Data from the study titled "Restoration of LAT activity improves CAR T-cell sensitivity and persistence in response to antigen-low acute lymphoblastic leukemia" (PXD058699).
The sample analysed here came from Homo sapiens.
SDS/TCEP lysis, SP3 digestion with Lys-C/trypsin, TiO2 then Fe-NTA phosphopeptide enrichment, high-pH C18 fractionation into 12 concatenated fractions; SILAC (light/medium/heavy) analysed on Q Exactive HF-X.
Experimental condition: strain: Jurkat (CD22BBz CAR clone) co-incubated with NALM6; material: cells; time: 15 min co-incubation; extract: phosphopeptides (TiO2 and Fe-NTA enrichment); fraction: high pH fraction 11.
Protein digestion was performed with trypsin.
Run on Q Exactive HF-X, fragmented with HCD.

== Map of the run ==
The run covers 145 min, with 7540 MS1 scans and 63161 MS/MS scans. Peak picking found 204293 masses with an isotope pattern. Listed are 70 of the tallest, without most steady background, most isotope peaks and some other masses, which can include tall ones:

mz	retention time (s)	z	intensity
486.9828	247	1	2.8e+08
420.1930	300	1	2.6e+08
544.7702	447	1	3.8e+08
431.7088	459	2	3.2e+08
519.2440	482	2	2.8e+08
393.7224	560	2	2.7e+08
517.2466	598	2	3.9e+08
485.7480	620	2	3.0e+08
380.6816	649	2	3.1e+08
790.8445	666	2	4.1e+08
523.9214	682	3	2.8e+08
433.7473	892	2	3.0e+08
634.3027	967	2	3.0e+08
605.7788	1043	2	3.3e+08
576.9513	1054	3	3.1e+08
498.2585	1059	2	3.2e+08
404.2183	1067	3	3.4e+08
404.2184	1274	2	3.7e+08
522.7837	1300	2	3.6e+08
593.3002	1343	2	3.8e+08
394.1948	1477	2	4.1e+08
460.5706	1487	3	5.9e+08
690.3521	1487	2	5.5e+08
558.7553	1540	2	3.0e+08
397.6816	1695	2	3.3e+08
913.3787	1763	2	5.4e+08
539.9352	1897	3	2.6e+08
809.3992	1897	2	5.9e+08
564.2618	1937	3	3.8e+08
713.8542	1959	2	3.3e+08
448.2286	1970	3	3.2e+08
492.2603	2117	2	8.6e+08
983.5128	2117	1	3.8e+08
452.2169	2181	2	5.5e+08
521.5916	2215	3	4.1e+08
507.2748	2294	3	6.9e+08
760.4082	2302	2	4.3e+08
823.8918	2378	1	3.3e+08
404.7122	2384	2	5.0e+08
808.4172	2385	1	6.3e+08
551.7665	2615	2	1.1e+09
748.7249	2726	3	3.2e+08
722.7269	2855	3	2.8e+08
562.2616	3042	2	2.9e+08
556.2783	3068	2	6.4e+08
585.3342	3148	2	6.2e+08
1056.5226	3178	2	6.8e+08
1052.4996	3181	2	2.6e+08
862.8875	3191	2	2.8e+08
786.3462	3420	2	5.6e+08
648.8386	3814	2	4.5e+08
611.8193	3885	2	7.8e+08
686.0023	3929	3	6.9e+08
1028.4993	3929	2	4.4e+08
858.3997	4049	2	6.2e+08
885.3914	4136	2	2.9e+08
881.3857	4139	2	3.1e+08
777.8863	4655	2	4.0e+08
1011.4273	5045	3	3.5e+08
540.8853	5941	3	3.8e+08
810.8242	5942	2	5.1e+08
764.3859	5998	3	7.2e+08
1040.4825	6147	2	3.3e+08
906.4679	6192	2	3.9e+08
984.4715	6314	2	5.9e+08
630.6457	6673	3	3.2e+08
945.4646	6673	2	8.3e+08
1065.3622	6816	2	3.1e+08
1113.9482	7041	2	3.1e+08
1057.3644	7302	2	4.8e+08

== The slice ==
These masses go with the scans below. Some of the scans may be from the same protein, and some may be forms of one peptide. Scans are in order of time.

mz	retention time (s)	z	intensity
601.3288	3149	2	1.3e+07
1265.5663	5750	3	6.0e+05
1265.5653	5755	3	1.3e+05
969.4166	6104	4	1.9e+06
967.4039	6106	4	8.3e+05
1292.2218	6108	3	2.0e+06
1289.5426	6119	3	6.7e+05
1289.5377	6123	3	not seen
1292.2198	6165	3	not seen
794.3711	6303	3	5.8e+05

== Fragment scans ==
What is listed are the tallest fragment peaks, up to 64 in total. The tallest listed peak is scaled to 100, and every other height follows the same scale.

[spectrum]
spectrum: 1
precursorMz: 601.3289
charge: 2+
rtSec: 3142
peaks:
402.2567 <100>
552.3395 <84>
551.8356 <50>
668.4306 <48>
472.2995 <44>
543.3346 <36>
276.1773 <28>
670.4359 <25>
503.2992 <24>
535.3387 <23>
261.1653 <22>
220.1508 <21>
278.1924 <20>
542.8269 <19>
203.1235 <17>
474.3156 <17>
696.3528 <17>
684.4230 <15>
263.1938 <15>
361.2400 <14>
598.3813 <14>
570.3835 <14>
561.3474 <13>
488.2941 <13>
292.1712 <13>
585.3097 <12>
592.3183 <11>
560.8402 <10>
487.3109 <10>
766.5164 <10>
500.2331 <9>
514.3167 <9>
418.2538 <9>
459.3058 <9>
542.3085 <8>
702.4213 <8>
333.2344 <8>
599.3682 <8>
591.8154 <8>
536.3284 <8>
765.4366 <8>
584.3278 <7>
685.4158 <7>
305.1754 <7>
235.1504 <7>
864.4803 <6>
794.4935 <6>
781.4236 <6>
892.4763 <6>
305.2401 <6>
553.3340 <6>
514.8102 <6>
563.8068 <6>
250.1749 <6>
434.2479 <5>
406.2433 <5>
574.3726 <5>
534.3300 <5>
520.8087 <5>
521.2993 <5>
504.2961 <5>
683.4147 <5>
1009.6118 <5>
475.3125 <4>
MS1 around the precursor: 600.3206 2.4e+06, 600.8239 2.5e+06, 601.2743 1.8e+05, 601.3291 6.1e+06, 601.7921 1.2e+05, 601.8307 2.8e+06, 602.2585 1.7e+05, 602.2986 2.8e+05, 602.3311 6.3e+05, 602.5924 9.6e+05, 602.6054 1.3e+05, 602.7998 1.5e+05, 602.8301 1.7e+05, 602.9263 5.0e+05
Ranked matches: unknown

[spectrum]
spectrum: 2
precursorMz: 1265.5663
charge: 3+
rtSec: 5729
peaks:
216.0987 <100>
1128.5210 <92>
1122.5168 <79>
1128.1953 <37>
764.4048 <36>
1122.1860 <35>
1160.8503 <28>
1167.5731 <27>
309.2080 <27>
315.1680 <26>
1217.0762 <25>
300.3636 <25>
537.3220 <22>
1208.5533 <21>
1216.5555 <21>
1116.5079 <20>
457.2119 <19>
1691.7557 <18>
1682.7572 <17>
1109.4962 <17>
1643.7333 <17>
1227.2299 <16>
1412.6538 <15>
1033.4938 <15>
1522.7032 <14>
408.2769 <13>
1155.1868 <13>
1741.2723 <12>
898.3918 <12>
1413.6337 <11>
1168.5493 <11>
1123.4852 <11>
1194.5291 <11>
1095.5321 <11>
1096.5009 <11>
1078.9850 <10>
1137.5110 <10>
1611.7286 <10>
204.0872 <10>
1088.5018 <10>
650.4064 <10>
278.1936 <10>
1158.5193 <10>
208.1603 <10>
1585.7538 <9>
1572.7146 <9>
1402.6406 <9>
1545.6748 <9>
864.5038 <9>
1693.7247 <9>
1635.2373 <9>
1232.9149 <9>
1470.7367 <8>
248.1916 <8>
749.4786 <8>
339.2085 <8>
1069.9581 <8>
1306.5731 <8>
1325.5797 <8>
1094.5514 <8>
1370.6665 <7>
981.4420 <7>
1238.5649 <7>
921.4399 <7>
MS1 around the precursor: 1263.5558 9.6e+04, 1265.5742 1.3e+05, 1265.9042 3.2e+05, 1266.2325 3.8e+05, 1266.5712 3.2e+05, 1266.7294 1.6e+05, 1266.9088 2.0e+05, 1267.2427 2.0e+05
Ranked matches:
1. SQVPPFDS[+79.9663]HEVAEVGFSSNDDEDK[+4.0251]DDDVIEVTGK[+4.0251] 50%
2. SQVPPFDSHEVAEVGFS[+79.9663]SNDDEDK[+4.0251]DDDVIEVTGK[+4.0251] 20%
3. SQVPPFDSHEVAEVGFSS[+79.9663]NDDEDK[+4.0251]DDDVIEVTGK[+4.0251] 20%
Positional isomers that this scan does not fully resolve.
Assignments for the first candidate: b2 (216.0987), y31 3+ (1160.8503), y3 (309.2080), b3 (315.1680), y5 (537.3220), internal PPFD (457.2119), y31-H3PO4 2+ (1691.7557), y29 2+ (1643.7333), y4 (408.2769), y20-NH3 2+ (1088.5018), y6 (650.4064), y2 (208.1603), y14 (1585.7538), y8 (864.5038), p-H3PO4 3+ (1232.9149), y13 (1470.7367), y7 (749.4786), y10 (1094.5514)

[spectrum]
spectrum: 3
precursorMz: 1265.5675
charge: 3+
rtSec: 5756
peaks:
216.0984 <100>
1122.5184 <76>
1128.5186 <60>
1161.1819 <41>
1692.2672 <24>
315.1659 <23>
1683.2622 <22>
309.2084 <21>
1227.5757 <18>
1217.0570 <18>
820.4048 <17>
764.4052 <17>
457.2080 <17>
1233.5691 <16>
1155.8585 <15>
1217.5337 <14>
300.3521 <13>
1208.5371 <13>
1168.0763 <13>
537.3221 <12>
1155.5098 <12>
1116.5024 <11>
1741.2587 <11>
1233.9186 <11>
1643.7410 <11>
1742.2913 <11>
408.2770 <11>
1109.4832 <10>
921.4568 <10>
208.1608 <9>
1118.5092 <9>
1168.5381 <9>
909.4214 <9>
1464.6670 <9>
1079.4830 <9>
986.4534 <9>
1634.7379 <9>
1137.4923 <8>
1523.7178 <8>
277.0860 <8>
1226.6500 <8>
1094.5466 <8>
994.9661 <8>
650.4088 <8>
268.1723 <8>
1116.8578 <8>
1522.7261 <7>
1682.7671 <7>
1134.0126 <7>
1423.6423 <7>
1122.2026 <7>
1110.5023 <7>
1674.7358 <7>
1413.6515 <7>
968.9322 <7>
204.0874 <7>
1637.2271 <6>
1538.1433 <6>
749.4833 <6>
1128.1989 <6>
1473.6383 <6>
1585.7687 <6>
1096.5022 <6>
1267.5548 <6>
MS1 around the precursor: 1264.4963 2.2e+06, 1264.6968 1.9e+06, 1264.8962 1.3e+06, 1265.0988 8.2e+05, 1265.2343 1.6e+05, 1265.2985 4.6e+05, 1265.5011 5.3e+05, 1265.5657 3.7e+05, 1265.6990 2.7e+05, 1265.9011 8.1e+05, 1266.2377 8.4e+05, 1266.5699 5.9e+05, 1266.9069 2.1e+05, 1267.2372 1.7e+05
Ranked matches:
1. SQVPPFDSHEVAEVGFS[+79.9663]SNDDEDK[+4.0251]DDDVIEVTGK[+4.0251] 40%
2. SQVPPFDSHEVAEVGFSS[+79.9663]NDDEDK[+4.0251]DDDVIEVTGK[+4.0251] 40%
3. SQVPPFDS[+79.9663]HEVAEVGFSSNDDEDK[+4.0251]DDDVIEVTGK[+4.0251] 10%
Positional isomers that this scan does not fully resolve.
Assignments for the first candidate: b2 (216.0984), b3 (315.1659), y3 (309.2084), internal PPFD (457.2080), y5 (537.3221), y4 (408.2770), y2 (208.1608), b14 13C (1523.7178), y11 (1226.6500), y10 (1094.5466), y6 (650.4088), b14 (1522.7261), y15-H2O (1682.7671), b13 (1423.6423), y7 (749.4833), y14 (1585.7687)

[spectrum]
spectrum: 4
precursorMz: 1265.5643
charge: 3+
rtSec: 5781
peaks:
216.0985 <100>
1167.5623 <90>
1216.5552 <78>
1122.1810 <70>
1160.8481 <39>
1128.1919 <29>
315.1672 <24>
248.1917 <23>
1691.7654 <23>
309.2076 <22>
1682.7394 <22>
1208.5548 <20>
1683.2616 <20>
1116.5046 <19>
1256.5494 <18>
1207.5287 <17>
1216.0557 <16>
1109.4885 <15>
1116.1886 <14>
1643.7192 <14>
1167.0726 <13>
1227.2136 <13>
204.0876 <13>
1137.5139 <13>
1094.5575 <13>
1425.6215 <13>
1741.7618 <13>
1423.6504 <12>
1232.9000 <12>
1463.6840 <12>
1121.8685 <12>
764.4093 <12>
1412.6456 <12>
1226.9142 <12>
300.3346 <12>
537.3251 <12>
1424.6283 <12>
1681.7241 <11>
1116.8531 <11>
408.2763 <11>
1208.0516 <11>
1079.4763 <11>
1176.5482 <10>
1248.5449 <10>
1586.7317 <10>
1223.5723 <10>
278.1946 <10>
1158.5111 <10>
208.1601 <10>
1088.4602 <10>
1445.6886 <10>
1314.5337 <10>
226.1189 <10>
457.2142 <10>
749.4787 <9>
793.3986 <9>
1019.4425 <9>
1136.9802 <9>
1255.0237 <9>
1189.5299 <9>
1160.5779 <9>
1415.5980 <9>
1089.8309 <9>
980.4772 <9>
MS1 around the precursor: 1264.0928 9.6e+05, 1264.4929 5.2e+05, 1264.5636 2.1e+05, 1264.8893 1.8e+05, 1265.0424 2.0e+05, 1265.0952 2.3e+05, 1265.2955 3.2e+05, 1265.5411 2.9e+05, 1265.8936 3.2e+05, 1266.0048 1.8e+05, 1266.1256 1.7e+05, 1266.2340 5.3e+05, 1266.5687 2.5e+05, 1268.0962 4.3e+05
Ranked matches:
1. SQVPPFDSHEVAEVGFS[+79.9663]SNDDEDK[+4.0251]DDDVIEVTGK[+4.0251] 45%
2. SQVPPFDSHEVAEVGFSS[+79.9663]NDDEDK[+4.0251]DDDVIEVTGK[+4.0251] 45%
Positional isomers that this scan does not fully resolve.
Assignments for the first candidate: b2 (216.0985), y31 3+ (1160.8481), b3 (315.1672), y31-H3PO4 2+ (1691.7654), y3 (309.2076), y29 2+ (1643.7192), y10 (1094.5575), b13 (1423.6504), p-H3PO4 3+ (1232.9000), y27-H3PO4 2+ (1463.6840), y5 (537.3251), y4 (408.2763), b11 (1223.5723), y2 (208.1601), y7 (749.4787), y14 2+ (793.3986), y20 2+ (1136.9802)

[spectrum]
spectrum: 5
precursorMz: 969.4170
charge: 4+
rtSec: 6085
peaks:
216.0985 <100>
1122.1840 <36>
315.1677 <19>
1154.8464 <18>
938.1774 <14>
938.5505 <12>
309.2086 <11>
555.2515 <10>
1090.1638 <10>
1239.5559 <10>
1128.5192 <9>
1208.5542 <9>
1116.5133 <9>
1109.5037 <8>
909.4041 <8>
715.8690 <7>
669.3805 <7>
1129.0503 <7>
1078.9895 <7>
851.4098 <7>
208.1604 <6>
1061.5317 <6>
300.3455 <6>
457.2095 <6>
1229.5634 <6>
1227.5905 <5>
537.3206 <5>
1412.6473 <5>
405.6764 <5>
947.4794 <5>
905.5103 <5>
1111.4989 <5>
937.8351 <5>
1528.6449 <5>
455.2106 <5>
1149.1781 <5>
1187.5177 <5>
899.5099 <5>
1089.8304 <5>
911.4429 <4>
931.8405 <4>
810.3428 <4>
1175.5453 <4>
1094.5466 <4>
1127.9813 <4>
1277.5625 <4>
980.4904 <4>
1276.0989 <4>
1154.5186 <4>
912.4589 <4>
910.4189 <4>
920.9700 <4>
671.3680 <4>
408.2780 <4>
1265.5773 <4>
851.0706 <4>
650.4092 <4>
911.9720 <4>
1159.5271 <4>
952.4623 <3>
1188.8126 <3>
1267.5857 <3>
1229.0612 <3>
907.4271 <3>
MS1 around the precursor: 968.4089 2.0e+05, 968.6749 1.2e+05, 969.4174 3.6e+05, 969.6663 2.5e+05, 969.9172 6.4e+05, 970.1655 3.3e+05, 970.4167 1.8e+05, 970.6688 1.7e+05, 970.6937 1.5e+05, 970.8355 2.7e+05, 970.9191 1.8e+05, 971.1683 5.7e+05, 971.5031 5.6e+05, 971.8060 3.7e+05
Ranked matches:
1. SQVPPFDSHEVAEVGFS[+79.9663]S[+79.9663]NDDEDK[+4.0251]DDDVIEVTGK[+4.0251] 80%
2. something else 20%
Assignments: b2 (216.0985), b3 (315.1677), y3 (309.2086), y2 (208.1604), internal PPFD (457.2095), y5 (537.3206), y20-H3PO4 2+ (1127.9813), y4 (408.2780), y6 (650.4092)

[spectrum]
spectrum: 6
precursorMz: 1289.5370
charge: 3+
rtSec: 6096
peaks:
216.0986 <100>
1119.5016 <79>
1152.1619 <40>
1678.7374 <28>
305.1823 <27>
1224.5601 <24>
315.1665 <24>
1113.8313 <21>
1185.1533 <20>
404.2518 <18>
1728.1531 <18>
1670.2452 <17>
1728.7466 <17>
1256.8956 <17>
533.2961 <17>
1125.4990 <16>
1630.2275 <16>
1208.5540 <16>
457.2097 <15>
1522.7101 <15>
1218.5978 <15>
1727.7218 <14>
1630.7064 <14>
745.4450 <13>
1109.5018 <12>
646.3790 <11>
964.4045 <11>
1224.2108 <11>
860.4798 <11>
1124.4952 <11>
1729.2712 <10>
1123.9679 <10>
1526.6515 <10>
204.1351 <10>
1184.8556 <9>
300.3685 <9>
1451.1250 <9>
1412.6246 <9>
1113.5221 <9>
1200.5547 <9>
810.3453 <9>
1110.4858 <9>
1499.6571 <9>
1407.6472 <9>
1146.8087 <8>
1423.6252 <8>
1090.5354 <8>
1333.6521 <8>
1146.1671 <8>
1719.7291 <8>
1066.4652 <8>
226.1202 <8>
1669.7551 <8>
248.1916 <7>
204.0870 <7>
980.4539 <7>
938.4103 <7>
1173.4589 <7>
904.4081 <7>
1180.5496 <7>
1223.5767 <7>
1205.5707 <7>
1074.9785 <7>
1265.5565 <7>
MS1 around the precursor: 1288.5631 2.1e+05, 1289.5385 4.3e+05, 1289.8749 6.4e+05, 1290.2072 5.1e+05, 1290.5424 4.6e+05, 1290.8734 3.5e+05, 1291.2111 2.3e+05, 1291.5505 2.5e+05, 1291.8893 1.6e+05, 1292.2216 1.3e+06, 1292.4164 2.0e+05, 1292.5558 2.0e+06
Ranked matches:
1. SQVPPFDSHEVAEVGFS[+79.9663]S[+79.9663]NDDEDKDDDVIEVTGK 98%
Assignments: b2 (216.0986), y3 (305.1823), b3 (315.1665), y4 (404.2518), p-H3PO4 3+ (1256.8956), y5 (533.2961), internal PPFD (457.2097), b14 (1522.7101), y31-H3PO4 2+ (1727.7218), y29-H3PO4 2+ (1630.7064), y7 (745.4450), y6 (646.3790), y8 (860.4798), b10 (1124.4952), y20-H3PO4 2+ (1123.9679), y2 (204.1351), y27-H3PO4 2+ (1499.6571), y10 (1090.5354), y12 (1333.6521), b17-H2O 2+ (938.4103), b11 (1223.5767), b11-H2O (1205.5707)

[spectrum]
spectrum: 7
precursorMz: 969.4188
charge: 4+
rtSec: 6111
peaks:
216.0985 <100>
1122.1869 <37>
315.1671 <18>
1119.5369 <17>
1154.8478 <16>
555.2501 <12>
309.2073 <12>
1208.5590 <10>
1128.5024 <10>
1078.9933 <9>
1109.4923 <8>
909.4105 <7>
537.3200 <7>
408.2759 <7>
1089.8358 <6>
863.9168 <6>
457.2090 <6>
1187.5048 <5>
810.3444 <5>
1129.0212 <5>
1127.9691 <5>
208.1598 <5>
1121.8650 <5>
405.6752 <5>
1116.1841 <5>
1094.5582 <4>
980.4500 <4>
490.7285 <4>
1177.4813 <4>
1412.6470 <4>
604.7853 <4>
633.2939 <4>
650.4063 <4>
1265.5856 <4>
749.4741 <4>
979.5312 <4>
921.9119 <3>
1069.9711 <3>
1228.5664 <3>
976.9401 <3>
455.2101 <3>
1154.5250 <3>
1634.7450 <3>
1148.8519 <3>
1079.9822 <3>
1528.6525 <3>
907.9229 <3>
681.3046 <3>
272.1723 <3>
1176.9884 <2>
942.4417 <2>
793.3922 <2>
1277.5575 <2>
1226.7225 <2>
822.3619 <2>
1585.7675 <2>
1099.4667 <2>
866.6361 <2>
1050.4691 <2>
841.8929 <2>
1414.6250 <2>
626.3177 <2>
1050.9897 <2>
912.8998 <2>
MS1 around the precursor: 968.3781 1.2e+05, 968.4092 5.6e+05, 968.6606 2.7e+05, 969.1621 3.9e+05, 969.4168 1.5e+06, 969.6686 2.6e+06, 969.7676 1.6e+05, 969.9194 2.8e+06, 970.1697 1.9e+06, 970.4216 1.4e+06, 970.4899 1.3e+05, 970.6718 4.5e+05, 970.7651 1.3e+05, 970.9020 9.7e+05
Ranked matches:
1. SQVPPFDSHEVAEVGFS[+79.9663]S[+79.9663]NDDEDK[+4.0251]DDDVIEVTGK[+4.0251] 85%
2. something else 15%
Assignments: b2 (216.0985), b3 (315.1671), y3 (309.2073), y5 (537.3200), y4 (408.2759), b16 2+ (863.9168), internal PPFD (457.2090), y31 3+ (1187.5048), y20-H3PO4 2+ (1127.9691), y2 (208.1598), y10 (1094.5582), y20 2+ 13C (1177.4813), y6 (650.4063), y7 (749.4741), y9 (979.5312), y16 2+ (907.9229), internal PPFDSH (681.3046), y20 2+ (1176.9884), y17-H3PO4 2+ (942.4417), y14 2+ (793.3922), y14 (1585.7675), y19-H3PO4 2+ (1099.4667), y15-H2O 2+ (841.8929)

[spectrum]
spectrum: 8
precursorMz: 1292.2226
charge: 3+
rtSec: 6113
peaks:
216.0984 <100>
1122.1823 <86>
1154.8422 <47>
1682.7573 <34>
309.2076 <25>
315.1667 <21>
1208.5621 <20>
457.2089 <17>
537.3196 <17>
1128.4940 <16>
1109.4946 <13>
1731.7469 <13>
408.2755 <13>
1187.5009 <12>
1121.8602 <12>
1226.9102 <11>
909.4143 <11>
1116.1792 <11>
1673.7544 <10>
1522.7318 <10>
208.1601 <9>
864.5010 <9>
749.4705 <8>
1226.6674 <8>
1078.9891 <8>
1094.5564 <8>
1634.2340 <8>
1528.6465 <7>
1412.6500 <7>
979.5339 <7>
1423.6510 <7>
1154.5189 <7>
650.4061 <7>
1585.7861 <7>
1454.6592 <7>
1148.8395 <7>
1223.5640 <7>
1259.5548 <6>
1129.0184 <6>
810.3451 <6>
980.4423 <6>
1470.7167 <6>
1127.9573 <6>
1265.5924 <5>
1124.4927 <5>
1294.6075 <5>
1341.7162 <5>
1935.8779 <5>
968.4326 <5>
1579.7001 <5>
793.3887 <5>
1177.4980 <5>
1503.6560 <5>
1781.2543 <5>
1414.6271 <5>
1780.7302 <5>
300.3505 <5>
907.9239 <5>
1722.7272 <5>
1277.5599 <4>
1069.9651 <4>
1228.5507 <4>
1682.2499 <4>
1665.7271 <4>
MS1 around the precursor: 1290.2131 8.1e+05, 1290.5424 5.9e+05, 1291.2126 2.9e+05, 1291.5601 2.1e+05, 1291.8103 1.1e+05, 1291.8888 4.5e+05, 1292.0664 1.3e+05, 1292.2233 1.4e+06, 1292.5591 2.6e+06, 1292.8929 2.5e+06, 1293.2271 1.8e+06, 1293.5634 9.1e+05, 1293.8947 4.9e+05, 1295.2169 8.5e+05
Same neutral mass as scan 7, in a different charge state and at about the same time. The peaks in common include scan 7's y6, y7, y9, y10, y14, y14 2+, y16 2+ and y31 3+.
Ranked matches:
1. SQVPPFDSHEVAEVGFS[+79.9663]S[+79.9663]NDDEDK[+4.0251]DDDVIEVTGK[+4.0251] 99%
Assignments: b2 (216.0984), y3 (309.2076), b3 (315.1667), internal PPFD (457.2089), y5 (537.3196), y31-H3PO4 2+ (1731.7469), y4 (408.2755), y31 3+ (1187.5009), b14 (1522.7318), y2 (208.1601), y8 (864.5010), y7 (749.4705), y11 (1226.6674), y10 (1094.5564), y9 (979.5339), b13 (1423.6510), y6 (650.4061), y14 (1585.7861), b11 (1223.5640), p-H3PO4 3+ (1259.5548), b10 (1124.4927), b12 (1294.6075), y12 (1341.7162), y14 2+ (793.3887), y21-H3PO4 2+ (1177.4980), y27-H3PO4 2+ (1503.6560), y31 2+ (1780.7302), y16 2+ (907.9239)

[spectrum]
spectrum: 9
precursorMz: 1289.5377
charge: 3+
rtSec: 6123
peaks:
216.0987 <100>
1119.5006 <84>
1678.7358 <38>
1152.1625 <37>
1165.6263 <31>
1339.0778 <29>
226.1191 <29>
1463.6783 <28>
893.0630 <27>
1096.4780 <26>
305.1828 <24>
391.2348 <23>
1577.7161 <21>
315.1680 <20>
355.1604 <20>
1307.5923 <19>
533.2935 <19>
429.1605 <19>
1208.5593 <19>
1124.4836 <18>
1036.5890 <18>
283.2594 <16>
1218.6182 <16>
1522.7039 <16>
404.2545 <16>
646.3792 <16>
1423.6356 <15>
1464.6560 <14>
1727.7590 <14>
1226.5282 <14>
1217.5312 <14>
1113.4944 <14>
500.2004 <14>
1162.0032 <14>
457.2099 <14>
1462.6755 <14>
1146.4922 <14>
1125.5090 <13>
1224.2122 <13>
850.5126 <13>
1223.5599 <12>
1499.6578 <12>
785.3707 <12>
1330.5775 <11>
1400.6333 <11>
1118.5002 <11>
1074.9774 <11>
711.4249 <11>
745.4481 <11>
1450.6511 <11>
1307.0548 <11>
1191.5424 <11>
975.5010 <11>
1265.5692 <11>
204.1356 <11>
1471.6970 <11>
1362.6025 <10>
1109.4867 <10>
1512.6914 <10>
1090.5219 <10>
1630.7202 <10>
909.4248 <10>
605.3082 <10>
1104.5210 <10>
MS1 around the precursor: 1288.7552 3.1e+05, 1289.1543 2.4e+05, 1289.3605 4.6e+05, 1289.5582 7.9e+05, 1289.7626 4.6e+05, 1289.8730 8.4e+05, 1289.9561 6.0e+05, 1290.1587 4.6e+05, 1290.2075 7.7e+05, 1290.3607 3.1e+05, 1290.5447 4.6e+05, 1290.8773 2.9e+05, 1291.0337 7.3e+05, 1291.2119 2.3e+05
Same precursor as scan 6 and at about the same time. Recurring here: scan 6's b14, y2, y3, y4, y5, y6, y7 and y10.
Ranked matches:
1. SQVPPFDSHEVAEVGFS[+79.9663]S[+79.9663]NDDEDKDDDVIEVTGK 98%
Assignments: b2 (216.0987), y3 (305.1828), y14 (1577.7161), b3 (315.1680), y5 (533.2935), b10 (1124.4836), y11 (1218.6182), b14 (1522.7039), y4 (404.2545), y6 (646.3792), b13 (1423.6356), y31-H3PO4 2+ (1727.7590), internal PPFD (457.2099), y13 (1462.6755), b11 (1223.5599), y7 (745.4481), y9 (975.5010), y2 (204.1356), y10 (1090.5219)

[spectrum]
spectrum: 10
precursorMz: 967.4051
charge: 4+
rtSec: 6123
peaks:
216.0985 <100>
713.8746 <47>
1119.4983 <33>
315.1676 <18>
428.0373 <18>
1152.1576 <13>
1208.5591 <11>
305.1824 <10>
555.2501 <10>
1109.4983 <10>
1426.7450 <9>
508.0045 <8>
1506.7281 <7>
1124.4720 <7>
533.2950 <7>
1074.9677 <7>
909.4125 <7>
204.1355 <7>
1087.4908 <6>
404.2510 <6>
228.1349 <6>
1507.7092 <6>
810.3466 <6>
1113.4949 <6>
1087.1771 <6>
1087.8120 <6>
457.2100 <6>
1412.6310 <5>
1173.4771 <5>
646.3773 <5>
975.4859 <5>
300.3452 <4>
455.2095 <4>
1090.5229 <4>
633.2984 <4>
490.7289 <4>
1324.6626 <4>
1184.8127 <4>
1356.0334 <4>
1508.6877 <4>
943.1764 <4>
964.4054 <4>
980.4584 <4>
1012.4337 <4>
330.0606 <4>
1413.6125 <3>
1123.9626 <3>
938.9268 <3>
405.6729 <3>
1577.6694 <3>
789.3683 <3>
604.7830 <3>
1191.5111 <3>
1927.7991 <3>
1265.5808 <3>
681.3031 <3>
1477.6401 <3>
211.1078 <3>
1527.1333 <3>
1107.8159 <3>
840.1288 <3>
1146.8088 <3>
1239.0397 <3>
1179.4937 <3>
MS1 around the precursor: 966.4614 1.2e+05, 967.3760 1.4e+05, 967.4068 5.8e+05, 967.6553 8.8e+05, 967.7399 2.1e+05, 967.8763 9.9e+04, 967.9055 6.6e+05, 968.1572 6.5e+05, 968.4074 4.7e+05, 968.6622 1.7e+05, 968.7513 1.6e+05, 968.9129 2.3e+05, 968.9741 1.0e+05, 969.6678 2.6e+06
The same neutral mass as scan 9, in a different charge state and at about the same time. Recurring here: that scan's b2, b3, y2, y3, y4, y5, y6 and y10.
Ranked matches:
1. SQVPPFDSHEVAEVGFS[+79.9663]S[+79.9663]NDDEDKDDDVIEVTGK 65%
2. SQVPPFDS[+79.9663]HEVAEVGFS[+79.9663]SNDDEDKDDDVIEVTGK 10%
3. SQVPPFDS[+79.9663]HEVAEVGFSS[+79.9663]NDDEDKDDDVIEVTGK 10%
Positional isomers that this scan does not fully resolve.
Assignments for the first candidate: b2 (216.0985), b3 (315.1676), y3 (305.1824), y20-H3PO4 2+ 13C (1124.4720), y5 (533.2950), y2 (204.1355), y4 (404.2510), internal PPFD (457.2100), y21-H3PO4 2+ (1173.4771), y6 (646.3773), y10 (1090.5229), y31 3+ (1184.8127), y20-H3PO4 2+ (1123.9626), y14 2+ (789.3683), internal PPFDSH (681.3031)

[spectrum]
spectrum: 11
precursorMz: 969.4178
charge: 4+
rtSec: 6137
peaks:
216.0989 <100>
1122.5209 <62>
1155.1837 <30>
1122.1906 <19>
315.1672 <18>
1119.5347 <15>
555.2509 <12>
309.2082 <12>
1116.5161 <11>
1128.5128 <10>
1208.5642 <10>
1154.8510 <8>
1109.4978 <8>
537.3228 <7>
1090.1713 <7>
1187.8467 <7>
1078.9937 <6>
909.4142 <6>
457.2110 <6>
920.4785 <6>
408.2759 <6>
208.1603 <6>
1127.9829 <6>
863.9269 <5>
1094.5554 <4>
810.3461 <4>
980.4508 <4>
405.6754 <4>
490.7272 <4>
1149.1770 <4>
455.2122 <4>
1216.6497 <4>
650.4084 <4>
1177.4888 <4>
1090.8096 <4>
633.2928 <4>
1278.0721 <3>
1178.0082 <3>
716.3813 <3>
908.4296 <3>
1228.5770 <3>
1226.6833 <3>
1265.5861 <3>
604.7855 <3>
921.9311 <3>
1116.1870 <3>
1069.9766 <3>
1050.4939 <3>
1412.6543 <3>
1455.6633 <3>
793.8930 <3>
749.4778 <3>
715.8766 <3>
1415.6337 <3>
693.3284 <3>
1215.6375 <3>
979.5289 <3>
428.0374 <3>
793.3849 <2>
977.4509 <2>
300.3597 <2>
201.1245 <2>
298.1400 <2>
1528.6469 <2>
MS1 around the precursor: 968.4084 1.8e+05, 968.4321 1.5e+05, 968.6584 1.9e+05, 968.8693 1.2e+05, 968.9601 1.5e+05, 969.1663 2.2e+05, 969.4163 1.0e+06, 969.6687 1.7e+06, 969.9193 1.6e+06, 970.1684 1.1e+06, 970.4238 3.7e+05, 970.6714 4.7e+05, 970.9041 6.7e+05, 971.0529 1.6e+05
Same neutral mass as scan 8, at another charge and at about the same time. Recurring here: scan 8's y4, y5, y6, y7, y9, y10, y11 and y14 2+.
Ranked matches:
1. SQVPPFDSHEVAEVGFS[+79.9663]S[+79.9663]NDDEDK[+4.0251]DDDVIEVTGK[+4.0251] 70%
2. SQVPPFDS[+79.9663]HEVAEVGFS[+79.9663]SNDDEDK[+4.0251]DDDVIEVTGK[+4.0251] 10%
3. SQVPPFDS[+79.9663]HEVAEVGFSS[+79.9663]NDDEDK[+4.0251]DDDVIEVTGK[+4.0251] 10%
Positional isomers that this scan does not fully resolve.
Assignments for the first candidate: b2 (216.0989), b3 (315.1672), y3 (309.2082), y5 (537.3228), internal PPFD (457.2110), y4 (408.2759), y2 (208.1603), y20-H3PO4 2+ (1127.9829), y10 (1094.5554), y6 (650.4084), y11 (1226.6833), y14 2+ 13C (793.8930), y7 (749.4778), y9 (979.5289), y14 2+ (793.3849), b9-H2O (977.4509), b3-NH3 (298.1400)

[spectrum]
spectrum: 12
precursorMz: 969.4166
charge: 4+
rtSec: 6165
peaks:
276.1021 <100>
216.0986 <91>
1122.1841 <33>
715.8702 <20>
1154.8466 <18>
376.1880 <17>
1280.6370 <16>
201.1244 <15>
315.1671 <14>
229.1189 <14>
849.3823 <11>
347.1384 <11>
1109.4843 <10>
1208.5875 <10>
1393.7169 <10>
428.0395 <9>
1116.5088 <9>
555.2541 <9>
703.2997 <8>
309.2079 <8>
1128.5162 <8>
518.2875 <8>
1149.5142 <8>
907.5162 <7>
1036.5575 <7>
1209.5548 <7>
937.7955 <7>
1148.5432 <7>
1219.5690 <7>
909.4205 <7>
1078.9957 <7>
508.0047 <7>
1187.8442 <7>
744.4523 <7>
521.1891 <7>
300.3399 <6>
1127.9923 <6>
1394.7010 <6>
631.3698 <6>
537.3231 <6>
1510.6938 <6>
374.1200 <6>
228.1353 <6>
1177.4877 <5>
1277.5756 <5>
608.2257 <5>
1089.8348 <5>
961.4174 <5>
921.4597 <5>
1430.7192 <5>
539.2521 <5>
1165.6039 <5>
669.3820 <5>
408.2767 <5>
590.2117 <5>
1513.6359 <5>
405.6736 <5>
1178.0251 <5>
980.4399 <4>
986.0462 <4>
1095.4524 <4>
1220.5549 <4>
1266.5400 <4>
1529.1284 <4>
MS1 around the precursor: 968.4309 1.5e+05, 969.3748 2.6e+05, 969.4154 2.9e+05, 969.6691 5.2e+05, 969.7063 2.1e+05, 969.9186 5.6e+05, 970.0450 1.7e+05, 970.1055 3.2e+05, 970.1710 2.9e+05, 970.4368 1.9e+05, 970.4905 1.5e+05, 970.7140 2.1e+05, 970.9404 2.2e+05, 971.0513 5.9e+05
Ranked matches:
1. SQVPPFDSHEVAEVGFS[+79.9663]S[+79.9663]NDDEDK[+4.0251]DDDVIEVTGK[+4.0251] 35%
2. SQVPPFDS[+79.9663]HEVAEVGFS[+79.9663]SNDDEDK[+4.0251]DDDVIEVTGK[+4.0251] 10%
3. SQVPPFDS[+79.9663]HEVAEVGFSS[+79.9663]NDDEDK[+4.0251]DDDVIEVTGK[+4.0251] 10%
4. something else 45%
Positional isomers that this scan does not fully resolve.
Assignments for the first candidate: b2 (216.0986), b3 (315.1671), y3 (309.2079), y5 (537.3231), b12-NH3 (1277.5756), y4 (408.2767)

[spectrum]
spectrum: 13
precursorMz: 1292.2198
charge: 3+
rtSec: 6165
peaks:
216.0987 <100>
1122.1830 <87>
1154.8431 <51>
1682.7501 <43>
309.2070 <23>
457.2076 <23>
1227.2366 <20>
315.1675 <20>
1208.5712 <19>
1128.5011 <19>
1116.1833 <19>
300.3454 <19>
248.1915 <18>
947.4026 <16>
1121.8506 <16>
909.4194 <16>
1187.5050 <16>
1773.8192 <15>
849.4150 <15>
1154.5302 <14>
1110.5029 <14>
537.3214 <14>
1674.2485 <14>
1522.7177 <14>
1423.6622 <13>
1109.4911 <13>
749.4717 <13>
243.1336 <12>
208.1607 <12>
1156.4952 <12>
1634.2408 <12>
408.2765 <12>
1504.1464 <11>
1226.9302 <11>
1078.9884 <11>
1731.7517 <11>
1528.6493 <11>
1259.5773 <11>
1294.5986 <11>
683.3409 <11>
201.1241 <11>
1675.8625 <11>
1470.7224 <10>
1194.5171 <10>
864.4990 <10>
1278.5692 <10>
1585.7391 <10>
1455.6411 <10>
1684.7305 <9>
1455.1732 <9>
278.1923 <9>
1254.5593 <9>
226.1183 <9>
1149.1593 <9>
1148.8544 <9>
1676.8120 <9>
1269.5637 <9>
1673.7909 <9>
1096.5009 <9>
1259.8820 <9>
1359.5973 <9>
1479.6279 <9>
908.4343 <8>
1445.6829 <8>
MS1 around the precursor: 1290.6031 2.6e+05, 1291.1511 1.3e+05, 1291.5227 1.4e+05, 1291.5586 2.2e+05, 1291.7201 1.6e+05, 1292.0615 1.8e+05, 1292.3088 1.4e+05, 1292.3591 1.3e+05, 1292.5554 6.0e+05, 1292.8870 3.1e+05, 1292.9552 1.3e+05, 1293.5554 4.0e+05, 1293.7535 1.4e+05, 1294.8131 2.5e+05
Same precursor as scan 8. The peaks in common include that scan's b14, y2, y3, y4, y5, y7, y8 and y31 3+.
Ranked matches:
1. SQVPPFDSHEVAEVGFS[+79.9663]S[+79.9663]NDDEDK[+4.0251]DDDVIEVTGK[+4.0251] 90%
Assignments: b2 (216.0987), y3 (309.2070), internal PPFD (457.2076), b3 (315.1675), b17 2+ (947.4026), y31 3+ (1187.5050), y5 (537.3214), b14 (1522.7177), b13 (1423.6622), y7 (749.4717), y2 (208.1607), y4 (408.2765), y31-H3PO4 2+ (1731.7517), p-H3PO4 3+ (1259.5773), b12 (1294.5986), y13 (1470.7224), y8 (864.4990), y14 (1585.7391)

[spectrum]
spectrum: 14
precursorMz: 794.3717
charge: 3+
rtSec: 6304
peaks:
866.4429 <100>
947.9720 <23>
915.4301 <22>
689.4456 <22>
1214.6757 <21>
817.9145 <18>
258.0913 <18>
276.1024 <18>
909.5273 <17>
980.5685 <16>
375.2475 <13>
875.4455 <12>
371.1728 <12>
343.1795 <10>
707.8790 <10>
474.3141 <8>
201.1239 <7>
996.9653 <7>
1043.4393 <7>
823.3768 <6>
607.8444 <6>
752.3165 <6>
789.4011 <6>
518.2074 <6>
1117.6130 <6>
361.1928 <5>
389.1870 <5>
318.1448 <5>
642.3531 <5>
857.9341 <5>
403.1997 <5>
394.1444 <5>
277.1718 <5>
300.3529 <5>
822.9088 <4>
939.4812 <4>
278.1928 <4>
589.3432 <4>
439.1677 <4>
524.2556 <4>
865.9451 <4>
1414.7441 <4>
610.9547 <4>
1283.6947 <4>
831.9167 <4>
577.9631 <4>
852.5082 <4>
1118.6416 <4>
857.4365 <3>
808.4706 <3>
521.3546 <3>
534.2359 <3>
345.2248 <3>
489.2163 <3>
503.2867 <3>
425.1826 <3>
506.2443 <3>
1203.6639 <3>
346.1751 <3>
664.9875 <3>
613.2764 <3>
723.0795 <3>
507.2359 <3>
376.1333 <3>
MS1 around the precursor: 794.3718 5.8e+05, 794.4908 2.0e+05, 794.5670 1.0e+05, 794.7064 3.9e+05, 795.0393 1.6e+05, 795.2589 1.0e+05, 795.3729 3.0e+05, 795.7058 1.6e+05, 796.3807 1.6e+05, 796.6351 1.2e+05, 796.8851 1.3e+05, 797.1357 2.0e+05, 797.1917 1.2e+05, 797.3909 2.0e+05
Ranked matches:
1. GMSIYPGYMS[+79.9663]PHAGYPAGGLLR[+6.0201] 99%
Assignments: y17-H3PO4 2+ (866.4429), y18-H3PO4 2+ (947.9720), y17 2+ (915.4301), y7 (689.4456), y12 (1214.6757), y16-H3PO4 2+ (817.9145), b3-H2O (258.0913), b3 (276.1024), y9 (909.5273), y10 (980.5685), b4-H2O (371.1728), y14-H3PO4 2+ (707.8790), internal SI (201.1239), y18 2+ (996.9653), y12 2+ (607.8444), y15-H3PO4 2+ (789.4011), y11 (1117.6130), a4 (361.1928), b4 (389.1870), internal YPG (318.1448), y13-H3PO4 2+ (642.3531), y14-H3PO4 (1414.7441), y13-H3PO4 (1283.6947), y8 (852.5082), y5 (521.3546), b5-H2O (534.2359), y7 2+ (345.2248)

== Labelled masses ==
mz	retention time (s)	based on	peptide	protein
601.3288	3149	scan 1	unlabelled	-
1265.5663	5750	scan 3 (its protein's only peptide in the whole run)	SQVPPFDSHEVAEVGFS[+79.9663]SNDDEDK[+4.0251]DDDVIEVTGK[+4.0251] (site uncertain)	RAD54L2 (rests on one peptide)
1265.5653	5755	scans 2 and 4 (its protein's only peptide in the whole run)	SQVPPFDS[+79.9663]HEVAEVGFSSNDDEDK[+4.0251]DDDVIEVTGK[+4.0251] (site uncertain)	RAD54L2 (rests on one peptide)
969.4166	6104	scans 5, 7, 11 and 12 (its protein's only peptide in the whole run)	SQVPPFDSHEVAEVGFS[+79.9663]S[+79.9663]NDDEDK[+4.0251]DDDVIEVTGK[+4.0251]	RAD54L2 (rests on one peptide)
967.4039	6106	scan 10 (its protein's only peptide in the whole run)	SQVPPFDSHEVAEVGFS[+79.9663]S[+79.9663]NDDEDKDDDVIEVTGK (site uncertain)	RAD54L2 (rests on one peptide)
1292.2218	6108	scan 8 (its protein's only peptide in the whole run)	SQVPPFDSHEVAEVGFS[+79.9663]S[+79.9663]NDDEDK[+4.0251]DDDVIEVTGK[+4.0251]	RAD54L2 (rests on one peptide)
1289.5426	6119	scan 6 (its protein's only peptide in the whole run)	SQVPPFDSHEVAEVGFS[+79.9663]S[+79.9663]NDDEDKDDDVIEVTGK	RAD54L2 (rests on one peptide)
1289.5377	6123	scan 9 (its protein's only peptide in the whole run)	SQVPPFDSHEVAEVGFS[+79.9663]S[+79.9663]NDDEDKDDDVIEVTGK	RAD54L2 (rests on one peptide)
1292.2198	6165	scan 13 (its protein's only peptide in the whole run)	SQVPPFDSHEVAEVGFS[+79.9663]S[+79.9663]NDDEDK[+4.0251]DDDVIEVTGK[+4.0251]	RAD54L2 (rests on one peptide)
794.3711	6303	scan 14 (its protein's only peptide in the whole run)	GMSIYPGYMS[+79.9663]PHAGYPAGGLLR[+6.0201]	RAD54L2 (rests on one peptide)

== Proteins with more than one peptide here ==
- Scans 2, 3, 4, 6, 7, 8, 9, 10, 11, 13 and 14: 2 peptides of Helicase ARIP4 (RAD54L2, Q9Y4B4). These scans cover residues 1412-1467 of its 1467 residues. Scans 5 and 12 may belong here too.